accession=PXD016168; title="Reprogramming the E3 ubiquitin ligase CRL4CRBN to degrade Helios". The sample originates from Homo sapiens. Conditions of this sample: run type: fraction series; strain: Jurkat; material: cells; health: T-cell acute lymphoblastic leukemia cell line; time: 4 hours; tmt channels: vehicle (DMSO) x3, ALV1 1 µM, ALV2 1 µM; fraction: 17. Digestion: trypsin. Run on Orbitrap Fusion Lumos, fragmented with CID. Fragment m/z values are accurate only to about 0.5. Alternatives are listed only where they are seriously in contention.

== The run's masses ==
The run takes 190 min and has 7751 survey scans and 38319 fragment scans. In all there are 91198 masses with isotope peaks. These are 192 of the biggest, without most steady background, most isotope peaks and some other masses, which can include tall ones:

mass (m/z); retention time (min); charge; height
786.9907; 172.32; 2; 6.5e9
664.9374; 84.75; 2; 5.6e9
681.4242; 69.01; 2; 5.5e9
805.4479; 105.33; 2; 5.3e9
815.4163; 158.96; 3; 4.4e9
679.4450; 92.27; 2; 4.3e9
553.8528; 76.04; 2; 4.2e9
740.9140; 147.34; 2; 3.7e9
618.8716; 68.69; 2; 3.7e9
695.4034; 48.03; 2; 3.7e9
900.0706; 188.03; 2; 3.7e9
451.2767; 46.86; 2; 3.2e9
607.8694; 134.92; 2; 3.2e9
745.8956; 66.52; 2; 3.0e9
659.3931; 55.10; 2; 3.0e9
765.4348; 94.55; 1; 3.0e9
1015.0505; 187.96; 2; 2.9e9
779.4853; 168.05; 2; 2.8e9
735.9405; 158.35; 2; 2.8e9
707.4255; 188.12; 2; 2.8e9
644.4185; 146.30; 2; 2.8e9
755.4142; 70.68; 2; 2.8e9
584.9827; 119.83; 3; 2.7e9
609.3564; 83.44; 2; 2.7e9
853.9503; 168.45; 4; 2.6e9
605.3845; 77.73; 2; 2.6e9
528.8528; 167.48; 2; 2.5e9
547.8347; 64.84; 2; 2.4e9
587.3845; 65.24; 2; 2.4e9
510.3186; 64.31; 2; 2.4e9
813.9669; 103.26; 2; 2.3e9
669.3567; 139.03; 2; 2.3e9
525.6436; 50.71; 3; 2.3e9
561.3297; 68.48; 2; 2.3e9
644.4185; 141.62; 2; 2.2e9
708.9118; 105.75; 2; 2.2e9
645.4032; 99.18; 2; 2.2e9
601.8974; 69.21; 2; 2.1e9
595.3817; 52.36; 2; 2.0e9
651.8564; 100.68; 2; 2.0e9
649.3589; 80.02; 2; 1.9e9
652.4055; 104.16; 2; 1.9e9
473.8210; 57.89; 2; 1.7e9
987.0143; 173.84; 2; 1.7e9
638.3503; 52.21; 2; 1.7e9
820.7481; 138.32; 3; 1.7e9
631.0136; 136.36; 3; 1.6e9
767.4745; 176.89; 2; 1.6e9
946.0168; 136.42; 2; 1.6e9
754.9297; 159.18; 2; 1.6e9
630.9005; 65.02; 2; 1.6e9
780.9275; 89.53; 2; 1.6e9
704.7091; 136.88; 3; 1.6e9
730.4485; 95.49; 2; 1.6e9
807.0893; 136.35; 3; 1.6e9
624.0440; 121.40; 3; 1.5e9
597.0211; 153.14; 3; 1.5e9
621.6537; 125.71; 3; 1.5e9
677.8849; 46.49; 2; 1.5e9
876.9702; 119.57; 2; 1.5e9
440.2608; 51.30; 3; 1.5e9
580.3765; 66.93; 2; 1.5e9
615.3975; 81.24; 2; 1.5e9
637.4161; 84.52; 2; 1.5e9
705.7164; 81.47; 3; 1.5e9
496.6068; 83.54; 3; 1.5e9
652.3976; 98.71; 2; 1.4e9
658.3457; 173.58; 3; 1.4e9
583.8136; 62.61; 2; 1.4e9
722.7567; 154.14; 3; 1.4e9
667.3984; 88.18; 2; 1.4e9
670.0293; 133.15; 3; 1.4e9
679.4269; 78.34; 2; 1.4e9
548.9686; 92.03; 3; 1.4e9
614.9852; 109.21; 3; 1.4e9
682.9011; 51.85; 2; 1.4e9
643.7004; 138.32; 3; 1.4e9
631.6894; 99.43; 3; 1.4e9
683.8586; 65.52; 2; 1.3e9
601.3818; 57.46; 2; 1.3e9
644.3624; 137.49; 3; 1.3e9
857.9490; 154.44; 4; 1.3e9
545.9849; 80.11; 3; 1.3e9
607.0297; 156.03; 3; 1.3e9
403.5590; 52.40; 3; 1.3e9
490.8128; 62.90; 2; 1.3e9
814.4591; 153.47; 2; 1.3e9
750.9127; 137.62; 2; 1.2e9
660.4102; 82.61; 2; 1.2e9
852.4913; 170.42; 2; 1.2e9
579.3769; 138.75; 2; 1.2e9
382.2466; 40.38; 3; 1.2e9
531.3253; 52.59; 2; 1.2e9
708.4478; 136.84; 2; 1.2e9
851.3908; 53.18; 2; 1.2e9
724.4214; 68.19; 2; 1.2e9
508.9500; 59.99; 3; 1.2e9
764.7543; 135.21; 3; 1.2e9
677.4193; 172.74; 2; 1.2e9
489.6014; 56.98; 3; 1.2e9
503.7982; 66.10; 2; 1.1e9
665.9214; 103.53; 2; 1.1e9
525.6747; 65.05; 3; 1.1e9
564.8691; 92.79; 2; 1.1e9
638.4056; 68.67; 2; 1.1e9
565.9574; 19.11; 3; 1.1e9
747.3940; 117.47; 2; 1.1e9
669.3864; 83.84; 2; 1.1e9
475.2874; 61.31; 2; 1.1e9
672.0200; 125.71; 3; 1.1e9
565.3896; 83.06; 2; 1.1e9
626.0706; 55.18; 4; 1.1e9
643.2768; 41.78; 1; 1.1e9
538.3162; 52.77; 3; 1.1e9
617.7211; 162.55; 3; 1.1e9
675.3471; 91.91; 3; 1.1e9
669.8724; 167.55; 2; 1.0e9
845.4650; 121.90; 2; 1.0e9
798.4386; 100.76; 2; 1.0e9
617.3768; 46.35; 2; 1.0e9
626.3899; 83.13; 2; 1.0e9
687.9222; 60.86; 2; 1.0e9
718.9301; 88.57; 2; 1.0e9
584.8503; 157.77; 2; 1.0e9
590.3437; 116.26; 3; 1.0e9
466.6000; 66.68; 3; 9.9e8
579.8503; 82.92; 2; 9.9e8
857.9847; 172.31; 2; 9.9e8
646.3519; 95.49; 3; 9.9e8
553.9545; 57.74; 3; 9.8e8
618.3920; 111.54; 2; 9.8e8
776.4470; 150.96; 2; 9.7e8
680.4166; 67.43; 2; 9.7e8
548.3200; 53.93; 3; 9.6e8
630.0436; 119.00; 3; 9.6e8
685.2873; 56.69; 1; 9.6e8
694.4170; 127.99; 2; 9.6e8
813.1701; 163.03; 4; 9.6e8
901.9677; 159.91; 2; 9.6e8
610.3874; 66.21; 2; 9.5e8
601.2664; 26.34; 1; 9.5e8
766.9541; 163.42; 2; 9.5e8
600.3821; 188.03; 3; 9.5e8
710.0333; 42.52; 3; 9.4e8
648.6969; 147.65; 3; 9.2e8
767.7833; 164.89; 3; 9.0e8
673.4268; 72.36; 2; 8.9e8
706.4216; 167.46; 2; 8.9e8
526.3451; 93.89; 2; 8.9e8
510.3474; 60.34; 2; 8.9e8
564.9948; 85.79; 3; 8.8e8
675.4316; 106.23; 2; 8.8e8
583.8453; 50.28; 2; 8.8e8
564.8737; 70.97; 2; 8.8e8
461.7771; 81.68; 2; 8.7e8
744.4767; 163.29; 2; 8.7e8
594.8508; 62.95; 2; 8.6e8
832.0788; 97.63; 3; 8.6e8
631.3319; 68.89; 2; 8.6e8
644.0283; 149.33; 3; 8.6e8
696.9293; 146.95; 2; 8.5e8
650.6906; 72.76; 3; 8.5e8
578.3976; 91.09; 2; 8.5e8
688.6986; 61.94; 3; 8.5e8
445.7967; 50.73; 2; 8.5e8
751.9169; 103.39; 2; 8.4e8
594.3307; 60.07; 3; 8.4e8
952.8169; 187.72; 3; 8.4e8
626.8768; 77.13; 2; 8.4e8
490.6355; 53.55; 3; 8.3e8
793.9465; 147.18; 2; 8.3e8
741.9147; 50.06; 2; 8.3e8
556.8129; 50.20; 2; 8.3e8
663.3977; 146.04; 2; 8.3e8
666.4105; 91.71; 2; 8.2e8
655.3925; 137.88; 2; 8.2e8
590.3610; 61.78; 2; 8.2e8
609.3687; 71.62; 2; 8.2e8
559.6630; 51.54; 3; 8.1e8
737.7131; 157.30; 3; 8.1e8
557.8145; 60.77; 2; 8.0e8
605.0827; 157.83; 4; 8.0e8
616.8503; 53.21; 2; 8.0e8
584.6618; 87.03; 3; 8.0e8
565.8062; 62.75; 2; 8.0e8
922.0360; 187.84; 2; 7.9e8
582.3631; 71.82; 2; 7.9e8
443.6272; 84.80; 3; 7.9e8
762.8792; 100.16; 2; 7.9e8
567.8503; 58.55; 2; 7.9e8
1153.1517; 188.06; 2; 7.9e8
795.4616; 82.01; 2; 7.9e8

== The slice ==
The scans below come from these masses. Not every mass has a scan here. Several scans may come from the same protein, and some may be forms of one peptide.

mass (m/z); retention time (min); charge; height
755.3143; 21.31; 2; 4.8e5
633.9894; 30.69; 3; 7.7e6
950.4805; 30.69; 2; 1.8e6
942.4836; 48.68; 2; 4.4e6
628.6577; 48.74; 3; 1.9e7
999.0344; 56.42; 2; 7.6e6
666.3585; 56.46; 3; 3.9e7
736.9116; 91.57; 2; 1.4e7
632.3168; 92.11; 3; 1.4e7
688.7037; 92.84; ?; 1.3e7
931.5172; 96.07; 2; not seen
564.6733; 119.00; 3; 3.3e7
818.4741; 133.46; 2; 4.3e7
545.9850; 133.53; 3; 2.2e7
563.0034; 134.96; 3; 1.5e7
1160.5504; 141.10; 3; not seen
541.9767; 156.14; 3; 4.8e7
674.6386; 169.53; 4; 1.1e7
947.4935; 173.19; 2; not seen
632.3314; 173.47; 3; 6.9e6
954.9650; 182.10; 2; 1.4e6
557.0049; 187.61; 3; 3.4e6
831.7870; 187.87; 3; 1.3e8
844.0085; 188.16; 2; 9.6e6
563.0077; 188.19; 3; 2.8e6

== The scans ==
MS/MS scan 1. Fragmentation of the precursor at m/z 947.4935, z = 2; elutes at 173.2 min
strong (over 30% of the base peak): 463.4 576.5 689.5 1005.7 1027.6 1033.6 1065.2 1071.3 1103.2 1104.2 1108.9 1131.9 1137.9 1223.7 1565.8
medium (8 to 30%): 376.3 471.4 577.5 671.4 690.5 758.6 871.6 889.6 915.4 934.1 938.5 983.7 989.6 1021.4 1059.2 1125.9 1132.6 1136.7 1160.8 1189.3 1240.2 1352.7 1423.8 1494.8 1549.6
Fragment assignments: {"1005.7": "y8", "1136.7": "y9", "1223.7": "y10", "1352.7": "y11", "1423.8": "y12", "1494.8": "y13", "1565.8": "y14", "471.4": "b3", "671.4": "b5", "758.6": "b6", "889.6": "b7", "871.6": "b7-18", "938.5": "parent-18^2+"}
Best hit: [+229.1629]-VAAAESMPFLLEC[+57.0215]AR
Confidence: 0.99
Protein: Ran-binding protein 6 (RANBP6, O60518)

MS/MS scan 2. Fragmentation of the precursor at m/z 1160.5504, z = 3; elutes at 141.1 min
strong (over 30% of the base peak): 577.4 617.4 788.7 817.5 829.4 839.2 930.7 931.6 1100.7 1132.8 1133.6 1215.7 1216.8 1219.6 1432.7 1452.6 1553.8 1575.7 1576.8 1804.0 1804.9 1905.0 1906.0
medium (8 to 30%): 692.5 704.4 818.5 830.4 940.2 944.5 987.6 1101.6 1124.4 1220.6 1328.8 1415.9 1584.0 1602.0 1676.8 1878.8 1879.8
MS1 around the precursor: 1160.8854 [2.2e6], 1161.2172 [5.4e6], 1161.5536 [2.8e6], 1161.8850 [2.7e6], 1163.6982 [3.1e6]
Fragment assignments: {"577.4": "y5", "692.5": "y6", "829.4": "y7", "944.5": "y8", "1219.6": "y11", "1575.7": "y14", "1676.8": "y15", "839.2": "y15^2+", "1878.8": "y17", "940.2": "y17^2+", "617.4": "b4", "704.4": "b5", "817.5": "b6", "930.7": "b7", "987.6": "b8", "1100.7": "b9", "1215.7": "b10", "1328.8": "b11", "1415.9": "b12", "1602.0": "b14", "1804.0": "b16", "1905.0": "b17", "1452.6": "b26^2+", "1124.4": "y21-18^2+", "1584.0": "b14-18", "1132.8": "y10 or y21^2+", "818.5": "b6 iso1", "830.4": "y7 iso1", "931.6": "b7 iso1", "1101.6": "b9 iso1", "1216.8": "b10 iso1", "1220.6": "y11 iso1", "1576.8": "y14 iso1", "1804.9": "b16 iso1", "1879.8": "y17 iso1", "1906.0": "b17 iso1"}
Best hit: [+229.1629]-SNADSLIGLDLSSVSDTPC[+57.0215]VSSTDHDSDTVR
Confidence: 0.99
Protein: Zinc finger FYVE domain-containing protein 16 (ZFYVE16, Q7Z3T8)

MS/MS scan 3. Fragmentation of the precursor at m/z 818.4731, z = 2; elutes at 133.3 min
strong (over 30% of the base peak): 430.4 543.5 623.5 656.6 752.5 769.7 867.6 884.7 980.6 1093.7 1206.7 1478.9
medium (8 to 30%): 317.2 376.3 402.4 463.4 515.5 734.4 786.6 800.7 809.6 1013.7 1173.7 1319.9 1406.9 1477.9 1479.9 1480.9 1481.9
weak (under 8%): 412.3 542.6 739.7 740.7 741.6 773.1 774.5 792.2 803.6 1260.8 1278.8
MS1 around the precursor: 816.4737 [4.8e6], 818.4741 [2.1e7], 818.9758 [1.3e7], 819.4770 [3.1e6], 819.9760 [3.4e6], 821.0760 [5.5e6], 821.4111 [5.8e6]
Fragment assignments: {"376.3": "y1", "463.4": "y2", "623.5": "y3", "752.5": "y4", "867.6": "y5", "980.6": "y6", "1093.7": "y7", "1206.7": "y8", "1319.9": "y9", "317.2": "b1", "430.4": "b2", "543.5": "b3", "656.6": "b4", "769.7": "b5", "884.7": "b6", "1013.7": "b7", "1173.7": "b8", "1260.8": "b9", "734.4": "y4-18", "412.3": "b2-18", "402.4": "a2", "515.5": "a3", "741.6": "a5", "809.6": "parent-18^2+"}
Best hit: [+229.1629]-SLILLDEC[+57.0215]SK[+229.1629]
Confidence: 0.99
Protein: FAST kinase domain-containing protein 2, mitochondrial (FASTKD2, Q9NYY8)

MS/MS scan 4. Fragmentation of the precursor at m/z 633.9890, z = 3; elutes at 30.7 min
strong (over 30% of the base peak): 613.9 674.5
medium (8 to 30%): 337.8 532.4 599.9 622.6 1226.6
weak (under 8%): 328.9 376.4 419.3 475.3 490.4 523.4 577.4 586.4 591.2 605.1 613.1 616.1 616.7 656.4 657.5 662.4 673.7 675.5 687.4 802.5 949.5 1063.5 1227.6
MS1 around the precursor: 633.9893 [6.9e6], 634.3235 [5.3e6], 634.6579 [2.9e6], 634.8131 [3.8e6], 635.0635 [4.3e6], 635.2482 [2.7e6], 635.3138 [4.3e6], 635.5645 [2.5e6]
Fragment assignments: {"376.4": "y1", "490.4": "y2", "577.4": "y3", "674.5": "y4", "337.8": "y4^2+", "419.3": "y5^2+", "586.4": "b3", "687.4": "b4", "802.5": "b5", "949.5": "b6", "1063.5": "b7", "532.4": "b7^2+", "1226.6": "b8", "613.9": "b8^2+", "656.4": "y4-18", "605.1": "b8-18^2+", "675.5": "y4 iso1", "1227.6": "b8 iso1"}
Best hit: [+229.1629]-QEVTDM[+15.9949]NYPSNK[+229.1629]
Confidence: 0.99
Protein: NAD-dependent protein deacetylase sirtuin-1 (SIRT1, Q96EB6)

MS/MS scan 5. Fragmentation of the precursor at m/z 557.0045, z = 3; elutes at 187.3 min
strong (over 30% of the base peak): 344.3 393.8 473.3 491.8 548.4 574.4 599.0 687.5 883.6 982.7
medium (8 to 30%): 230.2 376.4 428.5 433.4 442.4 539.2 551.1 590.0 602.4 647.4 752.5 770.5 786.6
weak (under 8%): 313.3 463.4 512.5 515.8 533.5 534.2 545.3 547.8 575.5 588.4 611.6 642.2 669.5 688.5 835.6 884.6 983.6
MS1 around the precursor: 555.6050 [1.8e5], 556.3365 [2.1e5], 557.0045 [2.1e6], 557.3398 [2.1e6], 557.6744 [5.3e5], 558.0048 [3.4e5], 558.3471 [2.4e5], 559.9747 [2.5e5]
Fragment assignments: {"376.4": "y1", "473.3": "y2", "574.4": "y3", "687.5": "y4", "344.3": "y4^2+", "786.6": "y5", "393.8": "y5^2+", "770.5": "b4", "883.6": "b5", "442.4": "b5^2+", "982.7": "b6", "491.8": "b6^2+", "548.4": "b7^2+", "599.0": "b8^2+", "647.4": "b9^2+", "752.5": "b4-18", "433.4": "b5-18^2+", "590.0": "b8-18^2+", "551.1": "parent-18^3+", "575.5": "y3 iso1", "688.5": "y4 iso1", "884.6": "b5 iso1", "983.6": "b6 iso1"}
Best hit: [+229.1629]-YLYTLVITD[-18.0106]K[+229.1629]
Confidence: 0.85
Lower-ranked matches: another sequence or form, probability 0.15
Protein: Large ribosomal subunit protein eL38 (RPL38, P63173)

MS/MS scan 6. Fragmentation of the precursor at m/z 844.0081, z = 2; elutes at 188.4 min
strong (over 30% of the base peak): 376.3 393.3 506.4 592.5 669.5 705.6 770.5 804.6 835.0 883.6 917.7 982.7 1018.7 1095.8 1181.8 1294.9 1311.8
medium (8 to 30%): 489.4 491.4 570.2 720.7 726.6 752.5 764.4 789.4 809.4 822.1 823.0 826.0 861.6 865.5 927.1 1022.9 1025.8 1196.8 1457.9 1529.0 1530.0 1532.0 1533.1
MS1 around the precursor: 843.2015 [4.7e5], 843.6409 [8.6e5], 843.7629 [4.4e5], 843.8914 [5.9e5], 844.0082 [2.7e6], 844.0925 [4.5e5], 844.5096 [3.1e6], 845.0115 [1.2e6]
Against scan 5, the neutral mass is about 18.01 Da heavier. Shared peaks include that scan's b4, b5, b6 and y1. Shifted by that mass: scan 5's y2 to 491.4, y3 to 592.5, y4 to 705.6, y5 to 804.6.
Fragment assignments: {"376.3": "y1", "491.4": "y2", "592.5": "y3", "705.6": "y4", "804.6": "y5", "917.7": "y6", "1018.7": "y7", "1181.8": "y8", "1294.9": "y9", "393.3": "b1", "506.4": "b2", "669.5": "b3", "770.5": "b4", "883.6": "b5", "982.7": "b6", "1095.8": "b7", "1196.8": "b8", "1311.8": "b9", "489.4": "b2-17", "752.5": "b4-18", "865.5": "b5-18", "835.0": "parent-18^2+"}
Best hit: [+229.1629]-YLYTLVITDK[+229.1629]
Confidence: 0.99
Protein: Large ribosomal subunit protein eL38 (RPL38, P63173)

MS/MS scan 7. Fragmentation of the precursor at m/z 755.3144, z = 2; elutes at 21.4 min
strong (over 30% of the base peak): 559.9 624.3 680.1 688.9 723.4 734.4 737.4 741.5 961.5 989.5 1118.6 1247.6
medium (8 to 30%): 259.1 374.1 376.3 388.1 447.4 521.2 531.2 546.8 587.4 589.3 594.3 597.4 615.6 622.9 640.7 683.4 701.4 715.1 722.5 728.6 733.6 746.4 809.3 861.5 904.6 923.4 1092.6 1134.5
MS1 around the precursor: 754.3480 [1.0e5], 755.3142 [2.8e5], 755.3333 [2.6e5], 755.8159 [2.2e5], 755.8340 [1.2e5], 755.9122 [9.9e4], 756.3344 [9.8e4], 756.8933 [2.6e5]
Fragment assignments: {"521.2": "y4", "809.3": "y6", "923.4": "y7", "587.4": "b3", "701.4": "b4", "861.5": "b5", "989.5": "b6", "1118.6": "b7", "1247.6": "b8", "374.1": "y3-18", "1134.5": "y9-17", "683.4": "b4-18", "746.4": "parent-18^2+"}
Best hit: [+229.1629]-EDLNC[+57.0215]QEEED
Confidence: 0.99
Protein: Eukaryotic translation initiation factor 3 subunit G (EIF3G, O75821)

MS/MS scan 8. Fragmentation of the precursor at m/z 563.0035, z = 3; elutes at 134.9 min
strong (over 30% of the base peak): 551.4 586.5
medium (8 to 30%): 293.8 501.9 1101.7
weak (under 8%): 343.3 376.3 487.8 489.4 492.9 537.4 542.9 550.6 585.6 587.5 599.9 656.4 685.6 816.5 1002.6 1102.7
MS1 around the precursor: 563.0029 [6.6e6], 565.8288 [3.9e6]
Fragment assignments: {"376.3": "y1", "489.4": "y2", "586.5": "y3", "293.8": "y3^2+", "685.6": "y4", "343.3": "y4^2+", "816.5": "b7", "1002.6": "b8", "501.9": "b8^2+", "1101.7": "b9", "551.4": "b9^2+", "492.9": "b8-18^2+", "1102.7": "b9 iso1"}
Best hit: [+229.1629]-SLANSGGWVPIK[+229.1629]
Confidence: 0.99
Protein: Centrosomal protein CCDC61 (CCDC61, Q9Y6R9)

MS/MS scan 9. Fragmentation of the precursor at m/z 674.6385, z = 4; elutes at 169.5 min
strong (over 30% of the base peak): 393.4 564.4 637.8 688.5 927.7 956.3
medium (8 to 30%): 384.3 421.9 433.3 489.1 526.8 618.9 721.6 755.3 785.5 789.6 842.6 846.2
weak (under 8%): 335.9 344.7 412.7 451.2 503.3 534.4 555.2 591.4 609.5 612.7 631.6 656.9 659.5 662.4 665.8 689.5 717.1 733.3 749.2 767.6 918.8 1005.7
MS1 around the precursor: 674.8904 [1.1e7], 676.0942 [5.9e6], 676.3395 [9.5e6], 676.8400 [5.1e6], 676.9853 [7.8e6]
Fragment assignments: {"433.3": "y2", "534.4": "y3", "591.4": "y4", "688.5": "y5", "344.7": "y5^2+", "785.5": "y6", "393.4": "y6^2+", "842.6": "y7", "421.9": "y7^2+", "1005.7": "y8", "789.6": "b11^2+", "526.8": "b11^3+", "846.2": "b12^2+", "564.4": "b12^3+", "927.7": "b13^2+", "618.9": "b13^3+", "956.3": "b14^2+", "637.8": "b14^3+", "721.6": "b17^3+", "755.3": "b18^3+", "767.6": "y6-18", "689.5": "y5 iso1"}
Best hit: [+229.1629]-FINEDRLPHLLLYGPPGTGK[+229.1629]
Confidence: 0.99
Protein: Replication factor C subunit 5 (RFC5, P40937)

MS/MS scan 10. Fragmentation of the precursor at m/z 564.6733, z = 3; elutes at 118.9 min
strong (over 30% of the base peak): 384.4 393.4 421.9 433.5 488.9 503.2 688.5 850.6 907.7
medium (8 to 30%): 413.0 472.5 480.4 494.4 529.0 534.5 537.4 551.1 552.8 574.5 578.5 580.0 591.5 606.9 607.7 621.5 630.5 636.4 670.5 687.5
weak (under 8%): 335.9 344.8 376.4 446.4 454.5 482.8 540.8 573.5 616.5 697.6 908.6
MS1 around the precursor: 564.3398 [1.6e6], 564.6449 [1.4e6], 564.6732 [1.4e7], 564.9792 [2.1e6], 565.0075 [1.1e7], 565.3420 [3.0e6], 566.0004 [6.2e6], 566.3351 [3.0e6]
Compared with scan 9, this peptide measures about 1003.53 Da lighter. Recurring here: scan 9's y2, y3, y4, y5, y6^2+ and y7^2+. Shifted by that mass, divided by the ion's charge: scan 9's b14^2+ to 454.5 (b8^2+ here).
Fragment assignments: {"376.4": "y1", "433.5": "y2", "534.5": "y3", "591.5": "y4", "688.5": "y5", "393.4": "y6^2+", "421.9": "y7^2+", "616.5": "y10^2+", "574.5": "b5", "687.5": "b6", "850.6": "b7", "907.7": "b8", "454.5": "b8^2+", "580.0": "b11^2+", "630.5": "b12^2+", "573.5": "y4-18", "413.0": "y7-18^2+", "607.7": "y10-18^2+", "621.5": "b12-18^2+", "503.2": "b9^2+ or y8^2+", "670.5": "y5-18 or b6-17", "908.6": "b8 iso1"}
Best hit: LPHLLLYGPPGTGK[+229.1629]
Confidence: 0.99
Protein: Replication factor C subunit 5 (RFC5, P40937)

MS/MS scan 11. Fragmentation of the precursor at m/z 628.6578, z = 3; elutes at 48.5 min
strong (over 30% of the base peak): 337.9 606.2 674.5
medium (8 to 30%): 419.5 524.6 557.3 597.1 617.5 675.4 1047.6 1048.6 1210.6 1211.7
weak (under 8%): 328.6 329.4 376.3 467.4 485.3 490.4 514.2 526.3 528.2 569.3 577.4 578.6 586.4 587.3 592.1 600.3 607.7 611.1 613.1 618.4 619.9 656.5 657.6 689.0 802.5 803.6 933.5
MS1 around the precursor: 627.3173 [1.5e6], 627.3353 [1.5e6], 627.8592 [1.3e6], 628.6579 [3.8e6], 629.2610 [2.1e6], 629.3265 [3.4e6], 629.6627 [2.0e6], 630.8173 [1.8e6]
Against scan 4, the neutral mass is about 15.99 Da lighter. Recurring here: scan 4's b3, b5, y1, y2, y3, y4, y4^2+ and y5^2+. Shifted by that mass, divided by the ion's charge: that scan's b6 to 933.5, b7 to 1047.6, b7^2+ to 524.6, b8 to 1210.6, b8^2+ to 606.2.
Fragment assignments: {"376.3": "y1", "490.4": "y2", "577.4": "y3", "674.5": "y4", "337.9": "y4^2+", "419.5": "y5^2+", "586.4": "b3", "802.5": "b5", "933.5": "b6", "1047.6": "b7", "524.6": "b7^2+", "1210.6": "b8", "606.2": "b8^2+", "656.5": "y4-18", "597.1": "b8-18^2+", "689.0": "b10-18^2+", "587.3": "b3 iso1"}
Best hit: [+229.1629]-QEVTDMNYPSNK[+229.1629]
Confidence: 0.99
Protein: NAD-dependent protein deacetylase sirtuin-1 (SIRT1, Q96EB6)

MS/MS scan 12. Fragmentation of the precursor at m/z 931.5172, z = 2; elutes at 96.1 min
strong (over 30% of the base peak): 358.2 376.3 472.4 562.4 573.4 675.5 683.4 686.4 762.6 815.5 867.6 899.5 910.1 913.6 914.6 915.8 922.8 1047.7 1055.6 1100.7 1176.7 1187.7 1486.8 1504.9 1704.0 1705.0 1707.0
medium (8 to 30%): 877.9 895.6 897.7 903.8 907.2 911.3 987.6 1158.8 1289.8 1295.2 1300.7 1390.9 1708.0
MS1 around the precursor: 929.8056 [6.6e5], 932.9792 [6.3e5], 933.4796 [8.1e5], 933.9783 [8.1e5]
Fragment assignments: {"376.3": "y1", "562.4": "y3", "675.5": "y4", "762.6": "y5", "1047.7": "y8", "1176.7": "y9", "1289.8": "y10", "1390.9": "y11", "1504.9": "y12", "358.2": "b1", "472.4": "b2", "573.4": "b3", "686.4": "b4", "815.5": "b5", "987.6": "b7", "1100.7": "b8", "1187.7": "b9", "1300.7": "b10", "1486.8": "b12", "1158.8": "y9-18", "913.6": "b6-17", "922.8": "parent-18^2+", "914.6": "b6-17 iso1"}
Best hit: [+229.1629]-QNTIEN[+0.9840]GLSLGEK[+229.1629]
Confidence: 0.95
Protein: Zinc finger FYVE domain-containing protein 16 (ZFYVE16, Q7Z3T8)

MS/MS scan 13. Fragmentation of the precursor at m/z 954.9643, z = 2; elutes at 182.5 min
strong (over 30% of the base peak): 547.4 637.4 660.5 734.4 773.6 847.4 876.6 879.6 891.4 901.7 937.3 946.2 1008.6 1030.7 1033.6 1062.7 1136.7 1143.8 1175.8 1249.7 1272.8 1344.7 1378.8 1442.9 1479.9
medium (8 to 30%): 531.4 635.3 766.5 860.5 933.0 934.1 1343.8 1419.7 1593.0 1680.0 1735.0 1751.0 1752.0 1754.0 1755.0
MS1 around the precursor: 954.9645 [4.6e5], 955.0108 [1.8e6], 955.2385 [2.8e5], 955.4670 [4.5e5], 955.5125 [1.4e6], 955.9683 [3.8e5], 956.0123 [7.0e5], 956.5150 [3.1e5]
Fragment assignments: {"547.4": "y3", "660.5": "y4", "876.6": "y6", "1062.7": "y7", "1175.8": "y8", "860.5": "y13^2+", "635.3": "b5", "734.4": "b6", "847.4": "b7", "1033.6": "b8", "1249.7": "b10", "1419.7": "b12", "1344.7": "b11-18", "946.2": "parent-18^2+"}
Best hit: [+42.0106]-M[+15.9949]QSDDVIWDTLGNK[+229.1629]
Confidence: 0.99
Protein: Protein MAK16 homolog (MAK16, Q9BXY0)

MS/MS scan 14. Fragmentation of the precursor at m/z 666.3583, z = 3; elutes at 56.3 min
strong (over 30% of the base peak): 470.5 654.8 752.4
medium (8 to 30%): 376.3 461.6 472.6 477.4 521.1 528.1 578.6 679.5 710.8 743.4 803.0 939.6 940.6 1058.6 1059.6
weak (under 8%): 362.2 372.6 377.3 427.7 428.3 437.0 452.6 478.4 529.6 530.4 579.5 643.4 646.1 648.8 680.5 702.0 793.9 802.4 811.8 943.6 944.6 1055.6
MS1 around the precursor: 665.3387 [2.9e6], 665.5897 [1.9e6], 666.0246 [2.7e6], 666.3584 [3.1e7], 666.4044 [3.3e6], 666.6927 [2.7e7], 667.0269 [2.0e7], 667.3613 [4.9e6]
Fragment assignments: {"376.3": "y1", "477.4": "y2", "679.5": "y4", "939.6": "y6", "470.5": "y6^2+", "528.1": "y7^2+", "643.4": "b4", "943.6": "b7", "472.6": "b7^2+", "1058.6": "b8", "710.8": "b11^2+", "521.1": "b8-18^2+", "578.6": "b9^2+ or y3", "377.3": "y1 iso1", "478.4": "y2 iso1", "680.5": "y4 iso1"}
Best hit: [+229.1629]-ADINTQADPYTTTK[+229.1629]
Confidence: 0.99
Protein: SLAM family member 5 (CD84, Q9UIB8)

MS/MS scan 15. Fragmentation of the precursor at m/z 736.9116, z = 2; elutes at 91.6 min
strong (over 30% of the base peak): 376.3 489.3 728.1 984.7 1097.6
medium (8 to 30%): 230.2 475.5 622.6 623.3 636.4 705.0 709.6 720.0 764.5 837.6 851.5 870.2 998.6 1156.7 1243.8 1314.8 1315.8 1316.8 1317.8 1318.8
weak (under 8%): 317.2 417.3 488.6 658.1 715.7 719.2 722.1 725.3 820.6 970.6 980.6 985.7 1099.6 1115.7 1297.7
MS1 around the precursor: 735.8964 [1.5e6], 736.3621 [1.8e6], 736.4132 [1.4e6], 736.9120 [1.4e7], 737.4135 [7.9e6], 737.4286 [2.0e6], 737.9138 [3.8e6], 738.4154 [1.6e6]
Fragment assignments: {"376.3": "y1", "475.5": "y2", "622.6": "y3", "709.6": "y4", "837.6": "y5", "984.7": "y6", "1099.6": "y7", "1156.7": "y8", "317.2": "b1", "489.3": "b3", "636.4": "b4", "764.5": "b5", "851.5": "b6", "998.6": "b7", "1097.6": "b8", "820.6": "y5-17", "980.6": "b7-18", "970.6": "a7", "728.1": "parent-18^2+", "985.7": "y6 iso1"}
Best hit: [+229.1629]-SGDFQSFVK[+229.1629]
Confidence: 0.99
Protein: Dual specificity mitogen-activated protein kinase kinase 7 (MAP2K7, O14733)

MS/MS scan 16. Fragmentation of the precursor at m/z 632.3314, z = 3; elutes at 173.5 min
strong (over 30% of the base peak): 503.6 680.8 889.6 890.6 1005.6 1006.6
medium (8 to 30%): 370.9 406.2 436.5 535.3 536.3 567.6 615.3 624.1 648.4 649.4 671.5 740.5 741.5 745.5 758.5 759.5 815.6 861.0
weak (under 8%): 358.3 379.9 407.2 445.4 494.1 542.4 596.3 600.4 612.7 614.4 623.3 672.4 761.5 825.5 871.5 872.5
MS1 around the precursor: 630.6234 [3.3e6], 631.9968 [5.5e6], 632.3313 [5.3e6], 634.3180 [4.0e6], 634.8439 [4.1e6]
Fragment assignments: {"406.2": "y3", "535.3": "y4", "648.4": "y5", "761.5": "y6", "1005.6": "y8", "503.6": "y8^2+", "542.4": "b4", "671.5": "b5", "758.5": "b6", "889.6": "b7", "445.4": "b7^2+", "567.6": "b9^2+", "624.1": "b10^2+", "680.8": "b11^2+", "740.5": "b6-18", "871.5": "b7-18", "436.5": "b7-18^2+", "407.2": "y3 iso1", "536.3": "y4 iso1", "672.4": "b5 iso1", "759.5": "b6 iso1"}
Best hit: [+229.1629]-VAAAESMPFLLEC[+57.0215]AR via the M+1 peak
Confidence: 0.99
Protein: Ran-binding protein 6 (RANBP6, O60518)

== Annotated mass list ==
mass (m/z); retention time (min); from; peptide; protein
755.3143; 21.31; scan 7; [+229.1629]-EDLNC[+57.0215]QEEED; EIF3G
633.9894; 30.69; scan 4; [+229.1629]-QEVTDM[+15.9949]NYPSNK[+229.1629]; SIRT1
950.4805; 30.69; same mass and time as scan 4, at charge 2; [+229.1629]-QEVTDM[+15.9949]NYPSNK[+229.1629]; SIRT1
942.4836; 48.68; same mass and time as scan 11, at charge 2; [+229.1629]-QEVTDMNYPSNK[+229.1629]; SIRT1
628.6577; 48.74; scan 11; [+229.1629]-QEVTDMNYPSNK[+229.1629]; SIRT1
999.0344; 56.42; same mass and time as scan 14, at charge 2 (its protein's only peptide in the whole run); [+229.1629]-ADINTQADPYTTTK[+229.1629]; CD84 (rests on one peptide)
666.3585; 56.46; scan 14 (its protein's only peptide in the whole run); [+229.1629]-ADINTQADPYTTTK[+229.1629]; CD84 (rests on one peptide)
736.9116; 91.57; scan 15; [+229.1629]-SGDFQSFVK[+229.1629]; MAP2K7
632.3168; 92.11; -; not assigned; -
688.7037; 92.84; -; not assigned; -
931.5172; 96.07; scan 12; [+229.1629]-QNTIEN[+0.9840]GLSLGEK[+229.1629]; ZFYVE16
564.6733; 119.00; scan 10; LPHLLLYGPPGTGK[+229.1629]; RFC5
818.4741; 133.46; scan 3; [+229.1629]-SLILLDEC[+57.0215]SK[+229.1629]; FASTKD2
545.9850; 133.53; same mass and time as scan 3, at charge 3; [+229.1629]-SLILLDEC[+57.0215]SK[+229.1629]; FASTKD2
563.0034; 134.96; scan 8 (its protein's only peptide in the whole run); [+229.1629]-SLANSGGWVPIK[+229.1629]; CCDC61 (rests on one peptide)
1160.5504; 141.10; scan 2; [+229.1629]-SNADSLIGLDLSSVSDTPC[+57.0215]VSSTDHDSDTVR; ZFYVE16
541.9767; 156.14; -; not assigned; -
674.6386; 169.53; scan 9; [+229.1629]-FINEDRLPHLLLYGPPGTGK[+229.1629]; RFC5
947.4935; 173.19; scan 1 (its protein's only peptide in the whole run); [+229.1629]-VAAAESMPFLLEC[+57.0215]AR; RANBP6 (rests on one peptide)
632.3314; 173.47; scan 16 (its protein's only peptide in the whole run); [+229.1629]-VAAAESMPFLLEC[+57.0215]AR via the M+1 peak; RANBP6 (rests on one peptide)
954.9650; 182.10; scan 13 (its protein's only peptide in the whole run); [+42.0106]-M[+15.9949]QSDDVIWDTLGNK[+229.1629]; MAK16 (rests on one peptide)
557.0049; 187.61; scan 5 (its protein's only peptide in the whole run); [+229.1629]-YLYTLVITD[-18.0106]K[+229.1629]; RPL38 (rests on one peptide)
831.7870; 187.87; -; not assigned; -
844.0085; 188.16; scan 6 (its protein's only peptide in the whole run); [+229.1629]-YLYTLVITDK[+229.1629]; RPL38 (rests on one peptide)
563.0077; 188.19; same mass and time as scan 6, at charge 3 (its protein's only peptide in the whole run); [+229.1629]-YLYTLVITDK[+229.1629]; RPL38 (rests on one peptide)

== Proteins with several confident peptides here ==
- Scans 2 and 12: 2 peptides of Zinc finger FYVE domain-containing protein 16 (ZFYVE16, Q7Z3T8). These scans cover residues 156-186 and 602-614 of its 1539 residues.
- Scans 9 and 10: 2 peptides of Replication factor C subunit 5 (RFC5, P40937). These scans cover residues 47-66 of its 340 residues.